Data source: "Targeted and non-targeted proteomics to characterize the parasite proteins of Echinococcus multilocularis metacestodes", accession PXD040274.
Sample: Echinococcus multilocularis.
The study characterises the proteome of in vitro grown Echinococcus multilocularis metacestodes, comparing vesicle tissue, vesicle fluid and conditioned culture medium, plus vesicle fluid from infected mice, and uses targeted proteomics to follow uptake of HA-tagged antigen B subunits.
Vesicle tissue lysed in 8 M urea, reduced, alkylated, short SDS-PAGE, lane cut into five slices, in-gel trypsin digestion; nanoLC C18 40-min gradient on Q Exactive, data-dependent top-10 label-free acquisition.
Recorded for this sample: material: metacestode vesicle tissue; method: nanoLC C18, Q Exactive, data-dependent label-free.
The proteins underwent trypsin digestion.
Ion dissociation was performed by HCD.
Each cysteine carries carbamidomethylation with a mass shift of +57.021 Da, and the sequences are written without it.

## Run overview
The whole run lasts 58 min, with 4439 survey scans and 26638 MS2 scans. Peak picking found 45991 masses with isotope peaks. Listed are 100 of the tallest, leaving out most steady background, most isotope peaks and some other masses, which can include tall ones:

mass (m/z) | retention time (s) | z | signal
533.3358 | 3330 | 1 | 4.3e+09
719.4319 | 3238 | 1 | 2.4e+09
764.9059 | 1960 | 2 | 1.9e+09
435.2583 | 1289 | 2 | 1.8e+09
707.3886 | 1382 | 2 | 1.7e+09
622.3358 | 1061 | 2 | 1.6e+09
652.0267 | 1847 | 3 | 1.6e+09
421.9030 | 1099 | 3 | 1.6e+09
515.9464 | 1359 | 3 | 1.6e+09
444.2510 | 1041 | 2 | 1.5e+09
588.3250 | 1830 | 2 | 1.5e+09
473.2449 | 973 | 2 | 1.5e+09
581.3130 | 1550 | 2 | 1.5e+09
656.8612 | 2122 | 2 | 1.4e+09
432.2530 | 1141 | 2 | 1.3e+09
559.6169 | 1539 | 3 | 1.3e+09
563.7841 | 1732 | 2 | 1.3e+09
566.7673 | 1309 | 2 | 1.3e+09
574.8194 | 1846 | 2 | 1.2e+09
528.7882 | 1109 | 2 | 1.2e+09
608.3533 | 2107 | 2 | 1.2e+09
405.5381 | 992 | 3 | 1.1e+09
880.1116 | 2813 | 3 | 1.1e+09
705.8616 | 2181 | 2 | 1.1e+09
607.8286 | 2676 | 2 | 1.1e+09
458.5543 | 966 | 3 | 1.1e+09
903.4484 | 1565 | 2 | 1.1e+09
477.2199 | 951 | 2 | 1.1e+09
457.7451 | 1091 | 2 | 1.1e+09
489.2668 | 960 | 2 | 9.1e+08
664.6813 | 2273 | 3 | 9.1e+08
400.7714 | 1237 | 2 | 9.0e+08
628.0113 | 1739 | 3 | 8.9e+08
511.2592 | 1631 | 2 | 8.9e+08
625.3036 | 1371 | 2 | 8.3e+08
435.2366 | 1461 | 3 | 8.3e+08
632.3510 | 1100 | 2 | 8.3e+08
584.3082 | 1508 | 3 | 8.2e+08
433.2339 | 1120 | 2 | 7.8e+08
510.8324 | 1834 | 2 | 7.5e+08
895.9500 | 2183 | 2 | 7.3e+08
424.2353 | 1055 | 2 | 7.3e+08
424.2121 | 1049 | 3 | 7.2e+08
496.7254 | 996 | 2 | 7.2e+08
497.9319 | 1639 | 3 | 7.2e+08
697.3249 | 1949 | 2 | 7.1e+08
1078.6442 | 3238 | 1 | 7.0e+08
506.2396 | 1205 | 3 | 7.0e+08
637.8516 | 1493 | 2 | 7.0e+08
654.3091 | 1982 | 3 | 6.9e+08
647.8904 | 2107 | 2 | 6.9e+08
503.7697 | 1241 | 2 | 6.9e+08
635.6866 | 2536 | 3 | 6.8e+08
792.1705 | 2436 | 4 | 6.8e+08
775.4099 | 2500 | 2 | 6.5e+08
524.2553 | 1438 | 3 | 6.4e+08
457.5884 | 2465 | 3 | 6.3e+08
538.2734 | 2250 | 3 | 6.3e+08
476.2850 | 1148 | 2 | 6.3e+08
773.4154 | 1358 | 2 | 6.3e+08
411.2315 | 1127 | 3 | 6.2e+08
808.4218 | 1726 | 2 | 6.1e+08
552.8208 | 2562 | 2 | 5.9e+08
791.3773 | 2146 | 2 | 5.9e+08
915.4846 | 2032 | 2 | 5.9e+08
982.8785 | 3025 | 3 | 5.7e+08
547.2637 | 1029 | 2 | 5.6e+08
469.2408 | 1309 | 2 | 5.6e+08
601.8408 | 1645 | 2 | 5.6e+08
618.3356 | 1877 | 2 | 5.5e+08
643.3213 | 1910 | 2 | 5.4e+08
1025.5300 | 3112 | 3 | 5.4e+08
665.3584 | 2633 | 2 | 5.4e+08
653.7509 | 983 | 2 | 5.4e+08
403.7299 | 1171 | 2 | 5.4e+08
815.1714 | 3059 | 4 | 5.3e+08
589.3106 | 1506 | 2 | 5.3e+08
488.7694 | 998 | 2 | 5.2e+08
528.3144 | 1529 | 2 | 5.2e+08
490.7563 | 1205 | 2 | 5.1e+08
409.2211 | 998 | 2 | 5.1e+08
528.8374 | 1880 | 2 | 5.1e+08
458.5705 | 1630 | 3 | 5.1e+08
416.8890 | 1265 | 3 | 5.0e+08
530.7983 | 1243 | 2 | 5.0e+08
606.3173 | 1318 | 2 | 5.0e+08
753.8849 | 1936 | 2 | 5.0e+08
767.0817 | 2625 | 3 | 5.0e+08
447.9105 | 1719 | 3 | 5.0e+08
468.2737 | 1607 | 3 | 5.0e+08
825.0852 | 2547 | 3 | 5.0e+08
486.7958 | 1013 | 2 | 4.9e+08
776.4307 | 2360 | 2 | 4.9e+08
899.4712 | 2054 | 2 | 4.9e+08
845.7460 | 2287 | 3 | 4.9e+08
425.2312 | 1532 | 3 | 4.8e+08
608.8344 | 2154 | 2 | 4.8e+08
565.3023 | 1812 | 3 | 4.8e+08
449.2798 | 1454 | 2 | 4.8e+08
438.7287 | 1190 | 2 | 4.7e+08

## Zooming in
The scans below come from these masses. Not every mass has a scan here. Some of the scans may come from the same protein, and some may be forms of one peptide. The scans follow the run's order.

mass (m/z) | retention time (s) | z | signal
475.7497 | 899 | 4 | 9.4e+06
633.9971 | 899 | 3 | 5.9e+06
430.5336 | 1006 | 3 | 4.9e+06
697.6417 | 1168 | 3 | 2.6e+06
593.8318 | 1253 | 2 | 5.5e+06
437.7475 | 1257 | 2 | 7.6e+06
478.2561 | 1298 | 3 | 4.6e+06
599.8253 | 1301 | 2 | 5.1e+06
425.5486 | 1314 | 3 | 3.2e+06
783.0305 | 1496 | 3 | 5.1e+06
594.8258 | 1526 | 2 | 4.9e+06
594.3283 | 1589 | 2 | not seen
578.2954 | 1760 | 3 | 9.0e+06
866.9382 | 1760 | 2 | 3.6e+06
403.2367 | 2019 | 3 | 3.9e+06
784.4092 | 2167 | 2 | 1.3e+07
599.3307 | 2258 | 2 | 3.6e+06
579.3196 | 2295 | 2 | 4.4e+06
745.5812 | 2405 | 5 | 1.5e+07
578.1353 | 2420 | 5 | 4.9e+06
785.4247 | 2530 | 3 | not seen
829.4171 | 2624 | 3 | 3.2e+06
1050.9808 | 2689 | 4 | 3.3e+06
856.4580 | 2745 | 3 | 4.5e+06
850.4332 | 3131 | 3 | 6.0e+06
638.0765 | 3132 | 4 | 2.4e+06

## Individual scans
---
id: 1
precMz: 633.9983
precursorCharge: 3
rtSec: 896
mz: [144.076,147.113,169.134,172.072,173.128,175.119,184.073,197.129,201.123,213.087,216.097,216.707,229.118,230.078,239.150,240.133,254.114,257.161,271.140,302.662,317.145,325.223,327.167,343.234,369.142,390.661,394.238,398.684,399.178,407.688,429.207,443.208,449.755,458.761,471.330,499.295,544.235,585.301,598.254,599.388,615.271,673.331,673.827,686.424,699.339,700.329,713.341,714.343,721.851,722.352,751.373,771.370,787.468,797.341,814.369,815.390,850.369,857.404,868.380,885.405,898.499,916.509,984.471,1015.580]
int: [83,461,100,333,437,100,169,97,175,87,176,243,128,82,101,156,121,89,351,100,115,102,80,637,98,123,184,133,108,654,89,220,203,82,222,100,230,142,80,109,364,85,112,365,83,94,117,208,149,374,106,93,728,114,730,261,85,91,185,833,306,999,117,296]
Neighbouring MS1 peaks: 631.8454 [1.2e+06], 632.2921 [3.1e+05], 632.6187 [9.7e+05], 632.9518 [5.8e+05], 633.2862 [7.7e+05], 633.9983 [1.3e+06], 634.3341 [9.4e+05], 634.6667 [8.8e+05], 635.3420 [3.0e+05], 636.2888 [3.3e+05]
Interpreted peaks:
  147.11 y1 +K
  343.23 y3 +PV
  471.33 y4 +K
  599.39 y5 +Q
  686.42 y6 +S
  787.47 y7 +T
  394.24 y7(2+)
  916.51 y8 +E
  458.76 y8(2+)
  1015.58 y9 +V
  751.37 y14(2+)
  172.07 b2 +NG
  271.14 b3 +V
  585.30 b6 +KGE
  699.34 b7 +N
  814.37 b8 +D
  407.69 b8(2+)
  885.41 b9 +A
  443.21 b9(2+)
  984.47 b10 +V
  325.22 y3-H2O
  898.50 y8-H2O
  449.76 y8-H2O(2+)
  254.11 b3-NH3
  797.34 b8-NH3
  398.68 b8-H2O(2+)
  399.18 b8-NH3(2+)
  868.38 b9-NH3
  144.08 a2
  169.13 internal PV-CO
  197.13 internal PV
  201.12 internal VE-CO
  216.10 internal SQ
  229.12 internal VE
  230.08 internal ND
  257.16 internal QK
  317.15 internal TSQ
  429.21 internal KGEN
Peptide call: NGVKGENDAVETSQKPVK
Estimated confidence: secure, 99%
Protein: Signal transducing adaptor molecule (EmuJ_000305200, A0A068Y1Z4)

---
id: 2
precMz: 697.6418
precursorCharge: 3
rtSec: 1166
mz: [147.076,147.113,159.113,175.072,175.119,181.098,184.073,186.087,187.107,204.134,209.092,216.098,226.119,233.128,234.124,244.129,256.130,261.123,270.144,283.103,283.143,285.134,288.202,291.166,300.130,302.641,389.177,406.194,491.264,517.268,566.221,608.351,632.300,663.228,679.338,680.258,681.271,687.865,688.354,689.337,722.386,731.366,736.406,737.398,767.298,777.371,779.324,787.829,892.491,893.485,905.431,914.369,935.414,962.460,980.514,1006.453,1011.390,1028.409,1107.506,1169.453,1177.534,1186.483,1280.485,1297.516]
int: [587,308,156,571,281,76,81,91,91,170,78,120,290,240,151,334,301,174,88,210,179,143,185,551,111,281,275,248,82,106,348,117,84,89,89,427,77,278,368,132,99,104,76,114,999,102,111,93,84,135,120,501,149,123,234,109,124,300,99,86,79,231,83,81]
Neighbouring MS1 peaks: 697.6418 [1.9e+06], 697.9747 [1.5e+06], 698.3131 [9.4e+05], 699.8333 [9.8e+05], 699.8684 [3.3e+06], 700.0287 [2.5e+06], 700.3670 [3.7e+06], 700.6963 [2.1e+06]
Interpreted peaks:
  147.11 y1 +K
  204.13 y2 +G
  291.17 y3 +S
  406.19 y4 +D
  566.22 y5 +C
  680.26 y6 +N
  767.30 y7 +S
  914.37 y8 +F
  1028.41 y9 +N
  1186.48 y11 +GT
  787.83 y14(2+) +PYQ
  175.07 b2 +SS
  517.27 b5 +VDK
  777.37 b7 +PY
  905.43 b8 +Q
  962.46 b9 +G
  1177.53 b11 +TN
  187.11 y2-NH3
  663.23 y6-NH3
  1011.39 y9-NH3
  1169.45 y11-NH3
  1297.52 y12-NH3
  779.32 y14-NH3(2+)
  256.13 b3-H2O
  147.08 a2
  186.09 internal QG
  216.10 internal TN
  233.13 internal PY-CO
  244.13 internal DK
  261.12 internal PY
Peptide call: SSVDKPYQGTNFSNCDSGK
Estimated confidence: secure, 99%
Protein: Nischarin (EmuJ_000112400, A0A087VYU0)

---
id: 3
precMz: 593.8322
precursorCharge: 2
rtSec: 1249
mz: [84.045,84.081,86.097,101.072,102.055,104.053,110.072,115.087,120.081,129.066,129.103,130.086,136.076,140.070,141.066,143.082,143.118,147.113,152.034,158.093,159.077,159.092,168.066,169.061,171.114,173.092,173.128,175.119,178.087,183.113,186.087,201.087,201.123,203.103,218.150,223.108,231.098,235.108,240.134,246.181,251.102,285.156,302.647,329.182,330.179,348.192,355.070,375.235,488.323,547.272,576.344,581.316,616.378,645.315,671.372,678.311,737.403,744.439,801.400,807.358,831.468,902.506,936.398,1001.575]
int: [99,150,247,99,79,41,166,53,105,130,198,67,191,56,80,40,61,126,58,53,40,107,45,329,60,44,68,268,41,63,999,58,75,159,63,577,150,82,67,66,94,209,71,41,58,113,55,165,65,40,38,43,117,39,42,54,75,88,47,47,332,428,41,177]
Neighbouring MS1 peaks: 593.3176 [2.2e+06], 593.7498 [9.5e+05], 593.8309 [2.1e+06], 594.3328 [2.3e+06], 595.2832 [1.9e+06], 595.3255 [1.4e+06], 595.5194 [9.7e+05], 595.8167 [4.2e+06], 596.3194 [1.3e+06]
Interpreted peaks:
  175.12 y1 +R
  375.24 y3 +SI
  488.32 y4 +I
  616.38 y5 +Q
  744.44 y6 +Q
  831.47 y7 +S
  902.51 y8 +A
  1001.58 y9 +V
  186.09 b2 +GQ
  285.16 b3 +V
  169.06 b2-NH3
  158.09 a2
  141.07 internal AS-H2O
  143.12 internal VA-CO
  159.08 internal AS
  171.11 internal VA
  173.13 internal IS-CO
  183.11 internal IS-H2O
  201.12 internal IS
  329.18 internal QIS
  84.05 Q-NH3 immonium
  86.10 L/I immonium
  101.07 Q immonium
Peptide call: GQVASQQISIR
Estimated confidence: secure, 99%
Protein: Epidermal growth factor receptor substrate (A0A068Y125)

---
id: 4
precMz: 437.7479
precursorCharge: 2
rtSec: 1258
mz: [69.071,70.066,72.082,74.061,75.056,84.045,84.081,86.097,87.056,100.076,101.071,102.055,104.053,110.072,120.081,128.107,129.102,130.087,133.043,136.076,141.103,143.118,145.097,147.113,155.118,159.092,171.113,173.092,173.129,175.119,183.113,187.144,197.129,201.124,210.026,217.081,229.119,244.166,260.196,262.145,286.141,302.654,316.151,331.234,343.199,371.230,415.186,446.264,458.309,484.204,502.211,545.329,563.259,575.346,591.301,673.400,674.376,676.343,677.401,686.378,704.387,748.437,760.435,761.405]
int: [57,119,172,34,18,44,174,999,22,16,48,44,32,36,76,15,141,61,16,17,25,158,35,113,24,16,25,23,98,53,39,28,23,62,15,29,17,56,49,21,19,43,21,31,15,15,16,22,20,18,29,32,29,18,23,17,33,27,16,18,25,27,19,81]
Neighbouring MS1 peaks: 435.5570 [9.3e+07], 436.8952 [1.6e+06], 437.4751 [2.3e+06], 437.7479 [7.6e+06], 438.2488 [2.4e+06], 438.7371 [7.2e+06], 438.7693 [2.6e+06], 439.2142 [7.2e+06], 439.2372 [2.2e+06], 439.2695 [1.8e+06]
Interpreted peaks:
  147.11 y1 +K
  260.20 y2 +L
  331.23 y3 +A
  446.26 y4 +D
  545.33 y5 +V
  674.38 y6 +E
  761.41 y7 +S
  201.12 b2 +IS
  129.10 y1-H2O
  130.09 y1-NH3
  183.11 b2-H2O
  173.13 a2
  217.08 internal SE
  229.12 internal EV
  286.14 internal VDA
  316.15 internal SEV
  415.19 internal EVDA
  72.08 V immonium
  84.05 E-H2O immonium
  84.08 K-NH3 immonium
  86.10 L/I immonium
  102.06 E immonium
Peptide call: ISEVDALK
Estimated confidence: probable, 85%
Other contenders: ISVEDALK [outside chance, 10%]
More than one sequence is compatible with the scan.
Protein: Signal transducing adaptor molecule (EmuJ_000305200, A0A068Y1Z4)

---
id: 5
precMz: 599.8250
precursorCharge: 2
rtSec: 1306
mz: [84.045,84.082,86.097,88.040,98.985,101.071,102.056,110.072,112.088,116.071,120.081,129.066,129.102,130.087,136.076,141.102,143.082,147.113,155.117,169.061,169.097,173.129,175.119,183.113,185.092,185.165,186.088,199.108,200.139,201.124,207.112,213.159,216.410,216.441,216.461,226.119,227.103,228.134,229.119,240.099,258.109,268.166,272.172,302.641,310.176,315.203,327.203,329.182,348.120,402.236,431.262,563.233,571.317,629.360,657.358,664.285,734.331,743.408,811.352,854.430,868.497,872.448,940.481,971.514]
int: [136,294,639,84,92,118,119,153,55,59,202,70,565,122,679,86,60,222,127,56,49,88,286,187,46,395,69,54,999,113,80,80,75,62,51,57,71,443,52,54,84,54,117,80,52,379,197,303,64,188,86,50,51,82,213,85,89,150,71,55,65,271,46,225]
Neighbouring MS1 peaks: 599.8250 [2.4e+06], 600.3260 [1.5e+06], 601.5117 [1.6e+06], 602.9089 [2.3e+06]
Interpreted peaks:
  147.11 y1 +K
  315.20 y3 +PA
  402.24 y4 +S
  629.36 y7 +GGL
  743.41 y8 +N
  872.45 y9 +E
  971.51 y10 +V
  228.13 b2 +NL
  327.20 b3 +V
  129.10 y1-H2O
  130.09 y1-NH3
  201.12 y2-NH3
  854.43 y9-H2O
  310.18 b3-NH3
  200.14 a2
  141.10 internal PA-CO
  169.10 internal PA
  185.09 internal SP
  185.17 internal LV-CO
  213.16 internal LV
  229.12 internal VE
  84.05 E-H2O immonium
  84.08 K-NH3 immonium
  86.10 L/I immonium
  102.06 E immonium
Peptide call: NLVENGGLSPAK
Estimated confidence: secure, 99%
Protein: Mitochondrial ribosomal protein s35 (EmuJ_001146500, A0A068YNF7)

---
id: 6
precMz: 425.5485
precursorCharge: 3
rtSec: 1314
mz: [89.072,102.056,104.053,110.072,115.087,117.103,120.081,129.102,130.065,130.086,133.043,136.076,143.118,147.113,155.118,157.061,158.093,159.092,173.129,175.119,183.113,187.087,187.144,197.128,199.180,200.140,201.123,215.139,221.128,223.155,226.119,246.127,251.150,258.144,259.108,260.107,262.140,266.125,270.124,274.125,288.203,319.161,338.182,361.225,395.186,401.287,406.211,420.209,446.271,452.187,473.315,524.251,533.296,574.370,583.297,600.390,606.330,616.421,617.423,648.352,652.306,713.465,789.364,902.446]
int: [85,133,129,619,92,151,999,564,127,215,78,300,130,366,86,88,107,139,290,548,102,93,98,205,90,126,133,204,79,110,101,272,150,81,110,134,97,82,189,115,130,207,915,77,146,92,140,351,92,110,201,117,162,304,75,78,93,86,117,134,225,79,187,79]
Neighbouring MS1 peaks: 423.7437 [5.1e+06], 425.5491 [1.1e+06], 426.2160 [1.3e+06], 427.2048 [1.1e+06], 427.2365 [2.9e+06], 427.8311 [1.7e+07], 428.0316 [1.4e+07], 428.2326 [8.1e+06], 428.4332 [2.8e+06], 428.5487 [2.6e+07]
Interpreted peaks:
  175.12 y1 +R
  338.18 y2 +Y
  524.25 y4 +AD
  652.31 y5 +Q
  789.36 y6 +H
  395.19 y6(2+)
  902.45 y7 +L
  260.11 b2 +VC
  158.09 y1-NH3
  452.19 internal HQAD
  110.07 H immonium
  133.04 C(cam) immonium
  136.08 Y immonium
Peptide call: VCLLHQADYR
Estimated confidence: secure, 99%
Protein: Sepiapterin reductase (EmuJ_001041150, A0A068YKK2)

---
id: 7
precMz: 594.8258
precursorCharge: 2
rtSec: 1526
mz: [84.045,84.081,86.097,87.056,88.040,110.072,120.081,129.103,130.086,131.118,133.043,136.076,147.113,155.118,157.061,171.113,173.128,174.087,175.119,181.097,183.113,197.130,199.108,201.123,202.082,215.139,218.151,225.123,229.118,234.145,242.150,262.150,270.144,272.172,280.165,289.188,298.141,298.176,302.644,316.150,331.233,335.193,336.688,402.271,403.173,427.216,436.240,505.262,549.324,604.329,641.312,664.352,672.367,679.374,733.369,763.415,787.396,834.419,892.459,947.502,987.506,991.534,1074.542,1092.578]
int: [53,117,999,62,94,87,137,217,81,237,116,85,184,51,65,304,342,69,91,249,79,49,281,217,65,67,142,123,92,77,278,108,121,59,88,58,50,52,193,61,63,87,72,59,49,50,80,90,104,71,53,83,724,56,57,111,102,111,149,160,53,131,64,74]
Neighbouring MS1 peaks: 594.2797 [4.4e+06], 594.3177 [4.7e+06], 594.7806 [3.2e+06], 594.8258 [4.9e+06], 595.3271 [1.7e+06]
Interpreted peaks:
  147.11 y1 +K
  218.15 y2 +A
  289.19 y3 +A
  505.26 y5 +SE
  604.33 y6 +V
  733.37 y7 +E
  834.42 y8 +T
  947.50 y9 +L
  242.15 b2 +LQ
  129.10 y1-H2O
  130.09 y1-NH3
  201.12 y2-NH3
  225.12 b2-NH3
  298.14 internal EVS-H2O
  316.15 internal EVS
  84.05 E-H2O immonium
  84.08 K-NH3 immonium
  86.10 L/I immonium
Peptide call: LQLTEVSEAAK
Estimated confidence: secure, 99%
Protein: Epidermal growth factor receptor substrate (A0A068Y125)

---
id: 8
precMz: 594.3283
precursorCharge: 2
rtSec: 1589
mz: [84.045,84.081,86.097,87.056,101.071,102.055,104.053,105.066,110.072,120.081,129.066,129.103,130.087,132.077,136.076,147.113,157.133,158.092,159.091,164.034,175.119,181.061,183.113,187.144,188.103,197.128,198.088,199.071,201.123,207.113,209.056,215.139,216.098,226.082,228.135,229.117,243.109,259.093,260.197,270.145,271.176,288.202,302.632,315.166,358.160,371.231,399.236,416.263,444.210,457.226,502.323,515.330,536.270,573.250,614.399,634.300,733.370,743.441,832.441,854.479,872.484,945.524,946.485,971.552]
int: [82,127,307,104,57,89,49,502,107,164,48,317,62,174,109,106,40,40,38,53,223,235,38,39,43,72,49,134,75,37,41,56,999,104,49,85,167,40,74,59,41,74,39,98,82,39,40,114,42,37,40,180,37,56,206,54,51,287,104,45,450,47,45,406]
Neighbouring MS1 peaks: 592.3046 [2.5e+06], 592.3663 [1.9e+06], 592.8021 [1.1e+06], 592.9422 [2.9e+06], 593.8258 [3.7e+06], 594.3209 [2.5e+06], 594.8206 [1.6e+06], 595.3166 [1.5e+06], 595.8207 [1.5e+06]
Interpreted peaks:
  175.12 y1 +R
  288.20 y2 +L
  416.26 y3 +Q
  515.33 y4 +V
  614.40 y5 +V
  743.44 y6 +E
  872.48 y7 +E
  971.55 y8 +V
  216.10 b2 +SQ
  315.17 b3 +V
  444.21 b4 +E
  573.25 b5 +E
  158.09 y1-NH3
  271.18 y2-NH3
  399.24 y3-NH3
  854.48 y7-H2O
  198.09 b2-H2O
  199.07 b2-NH3
  188.10 a2
  201.12 internal VE-CO
  228.14 internal QV
  229.12 internal VE
  259.09 internal EE
  358.16 internal VEE
  457.23 internal VEEV
  84.05 E-H2O immonium
  86.10 L/I immonium
  101.07 Q immonium
  102.06 E immonium
Peptide call: SQVEEVVQLR picked at isotope +1
Estimated confidence: secure, 99%
Protein: Epidermal growth factor receptor substrate (A0A068Y125)

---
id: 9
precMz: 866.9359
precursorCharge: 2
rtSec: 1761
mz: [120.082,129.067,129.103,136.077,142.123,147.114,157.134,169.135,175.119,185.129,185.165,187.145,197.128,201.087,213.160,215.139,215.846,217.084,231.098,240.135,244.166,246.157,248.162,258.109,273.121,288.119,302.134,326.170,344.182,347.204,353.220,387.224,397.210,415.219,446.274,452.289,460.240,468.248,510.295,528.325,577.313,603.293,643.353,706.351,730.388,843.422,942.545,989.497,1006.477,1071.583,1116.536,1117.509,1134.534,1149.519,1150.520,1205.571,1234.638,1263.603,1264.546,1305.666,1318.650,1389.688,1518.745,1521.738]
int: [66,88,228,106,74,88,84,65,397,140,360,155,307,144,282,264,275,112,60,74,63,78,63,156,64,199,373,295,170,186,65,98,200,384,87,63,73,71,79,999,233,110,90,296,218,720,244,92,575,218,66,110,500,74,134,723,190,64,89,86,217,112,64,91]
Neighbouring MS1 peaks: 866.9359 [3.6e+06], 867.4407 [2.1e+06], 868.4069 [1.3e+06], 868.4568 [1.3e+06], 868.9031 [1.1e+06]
Interpreted peaks:
  175.12 y1 +R
  246.16 y2 +A
  347.20 y3 +T
  446.27 y4 +V
  577.31 y5 +M
  706.35 y6 +E
  843.42 y7 +H
  1006.48 y8 +Y
  1134.53 y9 +Q
  1205.57 y10 +A
  603.29 y10(2+)
  1318.65 y11 +L
  1389.69 y12 +A
  1518.75 y13 +E
  215.14 b2 +LT
  344.18 b3 +E
  415.22 b4 +A
  1116.54 y9-H2O
  1117.51 y9-NH3
  197.13 b2-H2O
  326.17 b3-H2O
  397.21 b4-H2O
  510.30 b5-H2O
  187.15 a2
  387.22 a4
  157.13 internal AL-CO
  185.13 internal AL
  201.09 internal EA
  231.10 internal TE
  302.13 internal TEA
  136.08 Y immonium
Peptide call: LTEALAQYHEMVTAR
Estimated confidence: secure, 99%
Protein: Signal transducing adaptor molecule (EmuJ_000305200, A0A068Y1Z4)

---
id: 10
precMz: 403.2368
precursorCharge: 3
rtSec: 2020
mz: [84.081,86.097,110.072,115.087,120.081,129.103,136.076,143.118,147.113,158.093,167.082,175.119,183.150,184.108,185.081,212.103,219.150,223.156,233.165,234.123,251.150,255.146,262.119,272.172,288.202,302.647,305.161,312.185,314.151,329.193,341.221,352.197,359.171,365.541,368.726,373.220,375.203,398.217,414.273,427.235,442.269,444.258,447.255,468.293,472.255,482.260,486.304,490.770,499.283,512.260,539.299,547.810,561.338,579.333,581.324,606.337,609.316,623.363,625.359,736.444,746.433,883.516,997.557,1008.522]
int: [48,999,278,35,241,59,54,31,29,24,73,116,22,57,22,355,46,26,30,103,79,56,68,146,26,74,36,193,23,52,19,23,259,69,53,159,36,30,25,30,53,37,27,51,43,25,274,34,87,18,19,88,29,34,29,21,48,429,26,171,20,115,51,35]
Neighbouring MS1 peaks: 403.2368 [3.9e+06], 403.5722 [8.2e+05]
Interpreted peaks:
  175.12 y1 +R
  272.17 y2 +P
  373.22 y3 +T
  486.30 y4 +L
  623.36 y5 +H
  312.19 y5(2+)
  736.44 y6 +L
  368.73 y6(2+)
  883.52 y7 +F
  997.56 y8 +N
  499.28 y8(2+)
  547.81 y9(2+) +P
  365.54 y9(3+)
  472.26 b4
  158.09 y1-NH3
  255.15 y2-NH3
  468.29 y4-H2O
  606.34 y5-NH3
  490.77 y8-NH3(2+)
  539.30 y9-NH3(2+)
  183.15 a2
  444.26 a4
  184.11 internal PN-CO
  212.10 internal PN
  223.16 internal LH-CO
  234.12 internal NF-CO
  251.15 internal LH
  262.12 internal NF
  352.20 internal HLT
  359.17 internal PNF
  375.20 internal NFL
  398.22 internal FLH
  512.26 internal NFLH
  609.32 internal PNFLH
  86.10 L/I immonium
  110.07 H immonium
  120.08 F immonium
Peptide call: IPNFLHLTPR
Estimated confidence: secure, 99%
Protein: Mitochondrial ribosomal protein s35 (EmuJ_001146500, A0A068YNF7)

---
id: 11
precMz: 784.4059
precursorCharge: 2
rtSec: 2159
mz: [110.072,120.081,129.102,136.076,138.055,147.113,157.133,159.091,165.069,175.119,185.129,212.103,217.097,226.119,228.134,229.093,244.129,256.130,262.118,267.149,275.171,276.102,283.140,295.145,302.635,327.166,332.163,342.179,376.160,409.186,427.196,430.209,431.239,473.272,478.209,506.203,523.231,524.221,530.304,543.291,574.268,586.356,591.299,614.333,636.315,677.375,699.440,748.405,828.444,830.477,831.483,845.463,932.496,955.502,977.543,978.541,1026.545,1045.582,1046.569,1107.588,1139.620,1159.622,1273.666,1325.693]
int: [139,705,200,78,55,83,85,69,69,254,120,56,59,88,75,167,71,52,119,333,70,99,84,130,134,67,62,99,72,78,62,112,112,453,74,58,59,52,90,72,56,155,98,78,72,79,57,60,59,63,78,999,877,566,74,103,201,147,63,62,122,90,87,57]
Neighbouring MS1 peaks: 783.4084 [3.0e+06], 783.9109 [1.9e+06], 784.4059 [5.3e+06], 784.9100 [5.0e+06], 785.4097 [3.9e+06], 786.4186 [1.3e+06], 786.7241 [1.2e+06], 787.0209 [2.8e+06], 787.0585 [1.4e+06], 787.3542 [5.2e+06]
Interpreted peaks:
  175.12 y1 +R
  431.24 y3 +QQ
  530.30 y4 +V
  677.38 y5 +F
  748.41 y6 +A
  845.46 y7 +P
  932.50 y8 +S
  1045.58 y9 +L
  1159.62 y10 +N
  1273.67 y11 +N
  295.15 b2 +FF
  409.19 b3 +N
  523.23 b4 +N
  636.32 b5 +L
  828.44 y7-NH3
  506.20 b4-NH3
  267.15 a2
  228.13 internal NL
  229.09 internal NN
  256.13 internal SPA
  262.12 internal FN
  342.18 internal NNL
  376.16 internal FNN
  543.29 internal PAFVQ
  120.08 F immonium
Peptide call: FFNNLSPAFVQQR
Estimated confidence: secure, 99%
Protein: Nischarin (EmuJ_000112400, A0A087VYU0)
Likely interfering peptide: LAM[+15.9949]QEFMILPTGAK, charge 2, m/z 783.41; its peaks: y1 147.11, b2 185.13, y3 275.17, b3 332.16, y5 473.27, y6 586.36, y7 699.44, y8 830.48, y9 977.54

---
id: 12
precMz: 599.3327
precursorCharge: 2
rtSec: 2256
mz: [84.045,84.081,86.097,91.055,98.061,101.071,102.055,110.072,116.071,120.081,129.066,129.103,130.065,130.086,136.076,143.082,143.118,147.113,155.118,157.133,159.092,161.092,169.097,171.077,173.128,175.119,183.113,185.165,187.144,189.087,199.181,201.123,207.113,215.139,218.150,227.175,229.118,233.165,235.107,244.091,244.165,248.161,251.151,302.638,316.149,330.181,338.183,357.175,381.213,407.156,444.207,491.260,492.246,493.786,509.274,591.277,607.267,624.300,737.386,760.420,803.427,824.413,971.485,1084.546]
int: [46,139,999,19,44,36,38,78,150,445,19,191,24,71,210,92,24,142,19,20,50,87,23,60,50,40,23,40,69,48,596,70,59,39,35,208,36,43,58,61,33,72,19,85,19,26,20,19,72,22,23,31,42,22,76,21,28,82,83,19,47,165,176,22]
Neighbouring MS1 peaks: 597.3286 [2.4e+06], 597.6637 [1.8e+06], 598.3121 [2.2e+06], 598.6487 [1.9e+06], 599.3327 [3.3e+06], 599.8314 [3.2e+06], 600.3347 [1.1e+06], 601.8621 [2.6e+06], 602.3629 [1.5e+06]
Interpreted peaks:
  147.11 y1 +K
  218.15 y2 +A
  381.21 y3 +Y
  509.27 y4 +Q
  624.30 y5 +D
  737.39 y6 +L
  824.41 y7 +S
  971.49 y8 +F
  227.18 b2 +LL
  129.10 y1-H2O
  130.09 y1-NH3
  201.12 y2-NH3
  491.26 y4-H2O
  492.25 y4-NH3
  607.27 y5-NH3
  199.18 a2
  207.11 internal FS-CO
  229.12 internal LD
  235.11 internal FS
  244.09 internal DQ
  316.15 internal SLD
  357.18 internal LDQ
  407.16 internal DQY
  444.21 internal SLDQ
  84.05 Q-NH3 immonium
  84.08 K-NH3 immonium
  86.10 L/I immonium
  101.07 Q immonium
  120.08 F immonium
  136.08 Y immonium
Peptide call: LLFSLDQYAK
Estimated confidence: secure, 99%
Protein: Epidermal growth factor receptor substrate (A0A068Y125)

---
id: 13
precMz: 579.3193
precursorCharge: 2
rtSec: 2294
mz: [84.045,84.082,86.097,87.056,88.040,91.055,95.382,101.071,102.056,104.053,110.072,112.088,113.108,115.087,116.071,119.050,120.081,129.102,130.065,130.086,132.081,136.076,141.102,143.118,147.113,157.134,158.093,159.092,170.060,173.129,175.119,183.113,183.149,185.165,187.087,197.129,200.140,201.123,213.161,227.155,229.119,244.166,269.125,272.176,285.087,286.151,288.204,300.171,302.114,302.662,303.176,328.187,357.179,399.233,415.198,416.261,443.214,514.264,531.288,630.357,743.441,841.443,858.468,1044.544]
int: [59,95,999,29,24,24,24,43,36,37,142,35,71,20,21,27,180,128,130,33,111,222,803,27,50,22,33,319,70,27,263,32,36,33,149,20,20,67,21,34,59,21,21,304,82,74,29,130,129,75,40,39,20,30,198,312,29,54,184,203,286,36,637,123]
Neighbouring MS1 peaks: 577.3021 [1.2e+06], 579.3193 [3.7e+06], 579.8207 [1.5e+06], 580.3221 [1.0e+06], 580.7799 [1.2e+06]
Interpreted peaks:
  175.12 y1 +R
  303.18 y2 +Q
  416.26 y3 +L
  531.29 y4 +D
  630.36 y5 +V
  743.44 y6 +L
  858.47 y7 +D
  1044.54 y8 +W
  300.17 b2 +IW
  415.20 b3 +D
  158.09 y1-NH3
  286.15 y2-NH3
  399.23 y3-NH3
  514.26 y4-NH3
  841.44 y7-NH3
  272.18 a2
  185.17 internal LV-CO
  201.12 internal DL-CO
  213.16 internal LV
  229.12 internal DL
  302.11 internal WD
  328.19 internal DLV
  357.18 internal DLQ
  443.21 internal DLVD
  84.05 Q-NH3 immonium
  86.10 L/I immonium
  88.04 D immonium
  101.07 Q immonium
  112.09 R-NH3 immonium
  159.09 W immonium
Peptide call: IWDLVDLQR
Estimated confidence: secure, 99%
Protein: Epidermal growth factor receptor substrate (A0A068Y125)

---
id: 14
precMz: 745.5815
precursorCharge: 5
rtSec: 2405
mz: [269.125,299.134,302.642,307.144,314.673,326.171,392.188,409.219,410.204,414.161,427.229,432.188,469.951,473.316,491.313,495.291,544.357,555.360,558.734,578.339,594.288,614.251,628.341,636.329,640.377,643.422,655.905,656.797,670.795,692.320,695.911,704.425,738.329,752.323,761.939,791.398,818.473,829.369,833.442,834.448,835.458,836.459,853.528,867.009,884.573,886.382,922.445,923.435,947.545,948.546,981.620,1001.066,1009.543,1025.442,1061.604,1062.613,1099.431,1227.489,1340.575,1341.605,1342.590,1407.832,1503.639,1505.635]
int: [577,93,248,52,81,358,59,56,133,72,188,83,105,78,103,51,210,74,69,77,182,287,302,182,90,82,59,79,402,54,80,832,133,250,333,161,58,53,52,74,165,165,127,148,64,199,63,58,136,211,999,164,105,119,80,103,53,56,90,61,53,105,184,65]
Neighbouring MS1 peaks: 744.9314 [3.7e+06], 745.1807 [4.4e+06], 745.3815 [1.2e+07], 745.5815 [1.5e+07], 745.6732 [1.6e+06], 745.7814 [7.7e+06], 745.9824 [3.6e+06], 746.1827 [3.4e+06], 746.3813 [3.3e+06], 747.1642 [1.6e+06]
Interpreted peaks: none made
Peptide call: unassigned

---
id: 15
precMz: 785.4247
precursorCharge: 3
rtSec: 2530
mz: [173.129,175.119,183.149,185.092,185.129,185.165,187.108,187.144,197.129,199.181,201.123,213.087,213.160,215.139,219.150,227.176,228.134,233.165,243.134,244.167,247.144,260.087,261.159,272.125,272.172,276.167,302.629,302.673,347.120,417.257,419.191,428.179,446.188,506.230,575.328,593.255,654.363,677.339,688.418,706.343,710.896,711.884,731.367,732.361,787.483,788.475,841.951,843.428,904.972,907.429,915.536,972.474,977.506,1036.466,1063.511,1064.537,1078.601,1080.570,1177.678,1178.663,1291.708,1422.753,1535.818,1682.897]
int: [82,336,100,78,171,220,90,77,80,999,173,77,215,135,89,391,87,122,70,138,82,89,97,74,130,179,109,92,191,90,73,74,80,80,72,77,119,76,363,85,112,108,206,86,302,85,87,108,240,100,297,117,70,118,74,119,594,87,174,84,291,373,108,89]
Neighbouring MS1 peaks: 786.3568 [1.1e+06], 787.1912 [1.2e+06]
Interpreted peaks:
  175.12 y1 +R
  417.26 y3 +NK
  688.42 y6 +SAI
  787.48 y7 +V
  915.54 y8 +Q
  1078.60 y9 +Y
  1177.68 y10 +V
  1291.71 y11 +N
  1422.75 y12 +M
  711.88 y12(2+)
  1535.82 y13 +I
  1682.90 y14 +F
  841.95 y14(2+)
  977.51 y17(2+) +GDV
  1064.54 y19(2+) +SS
  227.18 b2 +IL
  199.18 a2
  173.13 internal LS-CO
  185.13 internal AI
  187.11 internal VS
  201.12 internal LS
  219.15 internal VF-CO
  228.13 internal QV
  233.17 internal FI-CO
  247.14 internal VF
  260.09 internal SGD
  261.16 internal FI
  272.13 internal GDV
  347.12 internal SSGD
  419.19 internal GDVF
Peptide call: ILSSGDVFIMNVYQVSAINKR
Estimated confidence: secure, 99%
Protein: Nischarin (EmuJ_000112400, A0A087VYU0)

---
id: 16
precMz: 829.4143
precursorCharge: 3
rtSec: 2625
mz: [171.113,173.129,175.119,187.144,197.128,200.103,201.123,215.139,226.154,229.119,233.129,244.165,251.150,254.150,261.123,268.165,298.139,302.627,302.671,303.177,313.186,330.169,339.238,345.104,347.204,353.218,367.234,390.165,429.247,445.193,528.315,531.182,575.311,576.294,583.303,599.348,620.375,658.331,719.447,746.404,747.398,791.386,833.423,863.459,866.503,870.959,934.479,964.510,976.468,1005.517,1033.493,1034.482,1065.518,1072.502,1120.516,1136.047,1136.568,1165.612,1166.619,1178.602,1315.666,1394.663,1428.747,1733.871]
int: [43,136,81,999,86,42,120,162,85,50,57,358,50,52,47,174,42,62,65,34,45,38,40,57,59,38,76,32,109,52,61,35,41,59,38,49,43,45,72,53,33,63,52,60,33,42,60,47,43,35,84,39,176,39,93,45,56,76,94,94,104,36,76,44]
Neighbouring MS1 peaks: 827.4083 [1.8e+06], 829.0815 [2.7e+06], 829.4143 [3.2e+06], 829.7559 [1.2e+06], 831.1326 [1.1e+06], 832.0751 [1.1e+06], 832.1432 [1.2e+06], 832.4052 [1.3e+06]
Interpreted peaks:
  244.17 y2 +PK
  429.25 y4 +GQ
  528.32 y5 +V
  599.35 y6 +A
  863.46 y8 +TY
  1065.52 y10 +SD
  1178.60 y11 +I
  1315.67 y12 +H
  658.33 y12(2+)
  1428.75 y13 +L
  870.96 y16(2+) +AQI
  1136.05 y20(2+)
  215.14 b2 +TL
  330.17 b3 +D
  445.19 b4 +D
  226.15 y2-H2O
  197.13 b2-H2O
  187.14 a2
  171.11 internal AV
  173.13 internal IS-CO
  200.10 internal AQ
  201.12 internal IS
  229.12 internal LD
  251.15 internal LH
  313.19 internal AQI
  345.10 internal DDN
  531.18 internal DDNW
Peptide call: TLDDNWAQILHISDTYAVGQPK picked at isotope +1
Estimated confidence: favoured, 80%
Other contenders: TLDDN[+0.9840]WAQILHISDTYAVGQPK [outside chance, 15%]
Either deamidation, or the instrument picked a heavier isotope.
Protein: Signal transducing adaptor molecule (EmuJ_000305200, A0A068Y1Z4)

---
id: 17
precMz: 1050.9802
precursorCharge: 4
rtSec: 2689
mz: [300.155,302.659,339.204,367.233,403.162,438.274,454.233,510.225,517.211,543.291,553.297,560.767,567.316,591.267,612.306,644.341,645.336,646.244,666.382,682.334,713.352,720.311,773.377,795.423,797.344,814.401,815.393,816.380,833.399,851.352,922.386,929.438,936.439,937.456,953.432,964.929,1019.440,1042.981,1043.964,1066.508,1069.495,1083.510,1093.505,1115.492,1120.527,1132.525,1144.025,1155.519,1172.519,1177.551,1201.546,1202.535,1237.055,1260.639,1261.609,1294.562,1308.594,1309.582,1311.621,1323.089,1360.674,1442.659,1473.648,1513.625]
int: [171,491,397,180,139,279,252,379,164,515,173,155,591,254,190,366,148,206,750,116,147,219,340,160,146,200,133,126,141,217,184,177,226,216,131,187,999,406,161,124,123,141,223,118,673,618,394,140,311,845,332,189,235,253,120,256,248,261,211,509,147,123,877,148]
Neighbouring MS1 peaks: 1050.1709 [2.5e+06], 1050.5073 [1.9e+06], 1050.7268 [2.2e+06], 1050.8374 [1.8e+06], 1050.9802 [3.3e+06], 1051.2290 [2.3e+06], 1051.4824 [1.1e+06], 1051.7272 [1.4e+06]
Interpreted peaks:
  591.27 y4
  720.31 y5 +E
  851.35 y6 +M
  922.39 y7 +A
  1019.44 y8 +P
  510.23 y8(2+)
  1132.53 y9 +L
  1473.65 y12 +PED
  964.93 y16(2+)
  1042.98 y18(2+) +GV
  1093.51 y19(2+) +T
  1144.03 y20(2+) +T
  1201.55 y21(2+) +D
  1237.06 y22(2+) +A
  1294.56 y23(2+) +D
  1323.09 y24(2+) +G
  454.23 b4
  567.32 b5 +L
  666.38 b6 +V
  795.42 b7 +E
  1069.50 b9 +NC
  1311.62 b11 +LE
  1442.66 b12 +M
  1115.49 y9-NH3
  339.20 internal PQL
  403.16 internal CLE
  438.27 internal PQLV
  517.21 internal ENCL
Peptide call: IDPQLVENCLEMLGDADTTGVSRPDPEDLPAMEQQCR picked at isotope +1
Estimated confidence: secure, 99%
Protein: Signal transducing adaptor molecule (EmuJ_000305200, A0A068Y1Z4)

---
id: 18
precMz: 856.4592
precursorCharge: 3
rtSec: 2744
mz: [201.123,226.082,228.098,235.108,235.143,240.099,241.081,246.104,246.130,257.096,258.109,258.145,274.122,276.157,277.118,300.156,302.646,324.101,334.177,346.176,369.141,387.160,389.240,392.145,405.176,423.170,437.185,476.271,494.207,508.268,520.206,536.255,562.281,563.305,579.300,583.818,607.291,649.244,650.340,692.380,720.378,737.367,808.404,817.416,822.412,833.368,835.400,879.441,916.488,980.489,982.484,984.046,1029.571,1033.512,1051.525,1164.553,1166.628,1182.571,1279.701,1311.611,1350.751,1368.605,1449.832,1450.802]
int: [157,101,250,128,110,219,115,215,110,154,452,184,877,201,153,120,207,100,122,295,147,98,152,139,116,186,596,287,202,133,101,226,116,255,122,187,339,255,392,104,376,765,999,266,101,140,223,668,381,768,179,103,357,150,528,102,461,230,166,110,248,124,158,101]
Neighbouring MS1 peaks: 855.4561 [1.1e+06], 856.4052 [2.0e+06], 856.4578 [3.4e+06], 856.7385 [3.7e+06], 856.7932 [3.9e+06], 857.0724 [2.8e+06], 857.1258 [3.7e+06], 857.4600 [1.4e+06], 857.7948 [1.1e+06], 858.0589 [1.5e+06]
Interpreted peaks:
  817.42 y7
  916.49 y8 +V
  1029.57 y9 +L
  1166.63 y10 +H
  583.82 y10(2+)
  1279.70 y11 +I
  1350.75 y12 +A
  1449.83 y13 +V
  984.05 y17(2+)
  246.10 b3 +TGS
  228.10 b3-H2O
Peptide call: TGSLNQEQFIVAIHLVNEQIASR
Estimated confidence: probable, 90%
Protein: Epidermal growth factor receptor substrate (A0A068Y125)

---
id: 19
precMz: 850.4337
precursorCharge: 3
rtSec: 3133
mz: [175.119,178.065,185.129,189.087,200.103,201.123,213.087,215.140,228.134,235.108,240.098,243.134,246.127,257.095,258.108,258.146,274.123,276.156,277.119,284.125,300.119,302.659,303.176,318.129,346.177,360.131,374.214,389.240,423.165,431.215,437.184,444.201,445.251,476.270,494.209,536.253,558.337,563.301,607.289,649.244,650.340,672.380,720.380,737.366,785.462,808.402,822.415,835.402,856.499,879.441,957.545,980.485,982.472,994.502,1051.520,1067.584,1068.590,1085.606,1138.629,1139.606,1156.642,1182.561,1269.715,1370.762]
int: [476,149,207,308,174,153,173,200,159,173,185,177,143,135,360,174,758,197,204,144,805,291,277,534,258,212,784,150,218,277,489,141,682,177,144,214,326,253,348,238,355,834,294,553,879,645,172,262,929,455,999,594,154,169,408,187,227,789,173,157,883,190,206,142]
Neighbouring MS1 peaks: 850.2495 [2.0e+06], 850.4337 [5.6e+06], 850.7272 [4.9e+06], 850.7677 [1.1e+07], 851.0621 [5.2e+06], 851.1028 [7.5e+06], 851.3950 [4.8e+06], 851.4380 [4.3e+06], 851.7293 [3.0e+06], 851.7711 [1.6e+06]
Interpreted peaks:
  175.12 y1 +R
  303.18 y2 +Q
  374.21 y3 +A
  445.25 y4 +A
  558.34 y5 +L
  672.38 y6 +N
  785.46 y7 +L
  856.50 y8 +A
  957.55 y9 +T
  1085.61 y10 +Q
  1156.64 y11 +A
  1269.72 y12 +L
  1370.76 y13 +T
  189.09 b2 +ST
  318.13 b3 +E
  431.22 b4 +L
  1067.58 y10-H2O
  1138.63 y11-H2O
  1139.61 y11-NH3
  1051.52 y21-NH3(2+)
  300.12 b3-H2O
  185.13 internal LA
  200.10 internal AQ
  201.12 internal LS
  215.14 internal TL
  228.13 internal LN
  243.13 internal EL
  1068.59 y10-H2O M+1
Peptide call: STELSSMTAAAETLAQTALNLAAQR
Estimated confidence: secure, 99%
Protein: Epidermal growth factor receptor substrate (A0A068Y125)
Likely interfering peptide: LCYVALDFEQEMATAASSSSLEK, charge 3, m/z 850.73; its peaks: b2 274.12, y2 276.16, y3 389.24, b3 437.18, y4 476.27, b4 536.25, y5 563.30, b5 607.29, y7 737.37, y8 808.40, b7 835.40, y9 879.44, y10 980.49, b8 982.47, y12 1182.56

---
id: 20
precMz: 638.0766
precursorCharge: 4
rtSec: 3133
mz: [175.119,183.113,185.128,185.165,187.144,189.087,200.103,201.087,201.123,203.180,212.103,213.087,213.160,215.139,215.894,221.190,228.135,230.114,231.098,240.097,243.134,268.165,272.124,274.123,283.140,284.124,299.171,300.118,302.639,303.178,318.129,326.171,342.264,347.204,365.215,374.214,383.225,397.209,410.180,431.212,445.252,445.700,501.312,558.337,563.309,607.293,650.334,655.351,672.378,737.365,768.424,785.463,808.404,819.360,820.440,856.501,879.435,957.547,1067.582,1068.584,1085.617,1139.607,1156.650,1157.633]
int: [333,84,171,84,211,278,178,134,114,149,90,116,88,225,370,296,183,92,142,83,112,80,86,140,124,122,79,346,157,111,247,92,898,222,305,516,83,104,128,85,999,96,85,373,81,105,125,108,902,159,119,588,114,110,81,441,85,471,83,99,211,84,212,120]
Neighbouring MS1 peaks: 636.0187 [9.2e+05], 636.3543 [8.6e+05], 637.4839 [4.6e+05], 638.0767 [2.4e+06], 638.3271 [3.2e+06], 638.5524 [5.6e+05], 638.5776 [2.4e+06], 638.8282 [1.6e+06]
Same neutral mass as scan 19, in a different charge state and at about the same time. Recurring here: scan 19's y3, y4, y5, y6, y7, y8, y9 and y11.
Interpreted peaks:
  175.12 y1 +R
  303.18 y2 +Q
  374.21 y3 +A
  445.25 y4 +A
  558.34 y5 +L
  672.38 y6 +N
  785.46 y7 +L
  856.50 y8 +A
  957.55 y9 +T
  1156.65 y11 +AQ
  189.09 b2 +ST
  318.13 b3 +E
  431.21 b4 +L
  655.35 y6-NH3
  1068.58 y10-NH3
  1139.61 y11-NH3
  300.12 b3-H2O
  819.36 b8-H2O
  183.11 internal LS-H2O
  185.13 internal LA
  187.14 internal TL-CO
  200.10 internal AQ
  201.09 internal AE
  201.12 internal LS
  212.10 internal QT-H2O
  213.09 internal TE-H2O
  215.14 internal TL
  228.14 internal LN
  230.11 internal QT
  231.10 internal TE
  243.13 internal EL
  272.12 internal AAE
  299.17 internal ALN
Peptide call: STELSSMTAAAETLAQTALNLAAQR
Estimated confidence: secure, 99%
Protein: Epidermal growth factor receptor substrate (A0A068Y125)

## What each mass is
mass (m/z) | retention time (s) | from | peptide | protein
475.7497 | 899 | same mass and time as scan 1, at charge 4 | NGVKGENDAVETSQKPVK | Signal transducing adaptor molecule (A0A068Y1Z4)
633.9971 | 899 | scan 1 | NGVKGENDAVETSQKPVK | Signal transducing adaptor molecule (A0A068Y1Z4)
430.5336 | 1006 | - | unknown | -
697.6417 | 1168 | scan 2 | SSVDKPYQGTNFSNCDSGK | Nischarin (A0A087VYU0)
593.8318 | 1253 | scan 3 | GQVASQQISIR | Epidermal growth factor receptor substrate (A0A068Y125)
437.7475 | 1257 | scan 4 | ISEVDALK | Signal transducing adaptor molecule (A0A068Y1Z4)
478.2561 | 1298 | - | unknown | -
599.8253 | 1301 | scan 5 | NLVENGGLSPAK | Mitochondrial ribosomal protein s35 (A0A068YNF7)
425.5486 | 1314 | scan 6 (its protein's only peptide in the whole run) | VCLLHQADYR | Sepiapterin reductase (A0A068YKK2) (rests on one peptide)
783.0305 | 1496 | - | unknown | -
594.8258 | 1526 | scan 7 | LQLTEVSEAAK | Epidermal growth factor receptor substrate (A0A068Y125)
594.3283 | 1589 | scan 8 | SQVEEVVQLR picked at isotope +1 | Epidermal growth factor receptor substrate (A0A068Y125)
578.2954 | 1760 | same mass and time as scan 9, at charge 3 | LTEALAQYHEMVTAR | Signal transducing adaptor molecule (A0A068Y1Z4)
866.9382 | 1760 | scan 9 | LTEALAQYHEMVTAR | Signal transducing adaptor molecule (A0A068Y1Z4)
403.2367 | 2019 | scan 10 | IPNFLHLTPR | Mitochondrial ribosomal protein s35 (A0A068YNF7)
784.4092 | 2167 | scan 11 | FFNNLSPAFVQQR | Nischarin (A0A087VYU0)
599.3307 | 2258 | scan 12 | LLFSLDQYAK | Epidermal growth factor receptor substrate (A0A068Y125)
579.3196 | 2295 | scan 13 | IWDLVDLQR | Epidermal growth factor receptor substrate (A0A068Y125)
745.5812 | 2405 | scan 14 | unknown | -
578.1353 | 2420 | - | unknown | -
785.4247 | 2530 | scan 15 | ILSSGDVFIMNVYQVSAINKR | Nischarin (A0A087VYU0)
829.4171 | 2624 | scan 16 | TLDDNWAQILHISDTYAVGQPK picked at isotope +1 (uncertain) | Signal transducing adaptor molecule (A0A068Y1Z4)
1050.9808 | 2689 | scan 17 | IDPQLVENCLEMLGDADTTGVSRPDPEDLPAMEQQCR picked at isotope +1 | Signal transducing adaptor molecule (A0A068Y1Z4)
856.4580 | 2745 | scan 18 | TGSLNQEQFIVAIHLVNEQIASR | Epidermal growth factor receptor substrate (A0A068Y125)
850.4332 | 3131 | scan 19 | STELSSMTAAAETLAQTALNLAAQR | Epidermal growth factor receptor substrate (A0A068Y125)
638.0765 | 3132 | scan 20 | STELSSMTAAAETLAQTALNLAAQR | Epidermal growth factor receptor substrate (A0A068Y125)

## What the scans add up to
- Scans 1, 4, 9, 16 and 17: 5 peptides of Signal transducing adaptor molecule (EmuJ_000305200, A0A068Y1Z4). These scans cover residues 13-34, 273-327, 344-351 and 354-368 of its 537 residues.
- Scans 2, 11 and 15: 3 peptides of Nischarin (EmuJ_000112400, A0A087VYU0). These scans cover residues 91-103, 154-174 and 930-948 of its 1004 residues.
- Scans 3, 7, 8, 12, 13, 18, 19 and 20: 7 peptides of Epidermal growth factor receptor substrate (A0A068Y125). These scans cover residues 198-229, 292-316, 335-345, 356-376 and 431-440 of its 749 residues.
- Scans 5 and 10: 2 peptides of Mitochondrial ribosomal protein s35 (EmuJ_001146500, A0A068YNF7). These scans cover residues 103-114 and 123-132 of its 375 residues.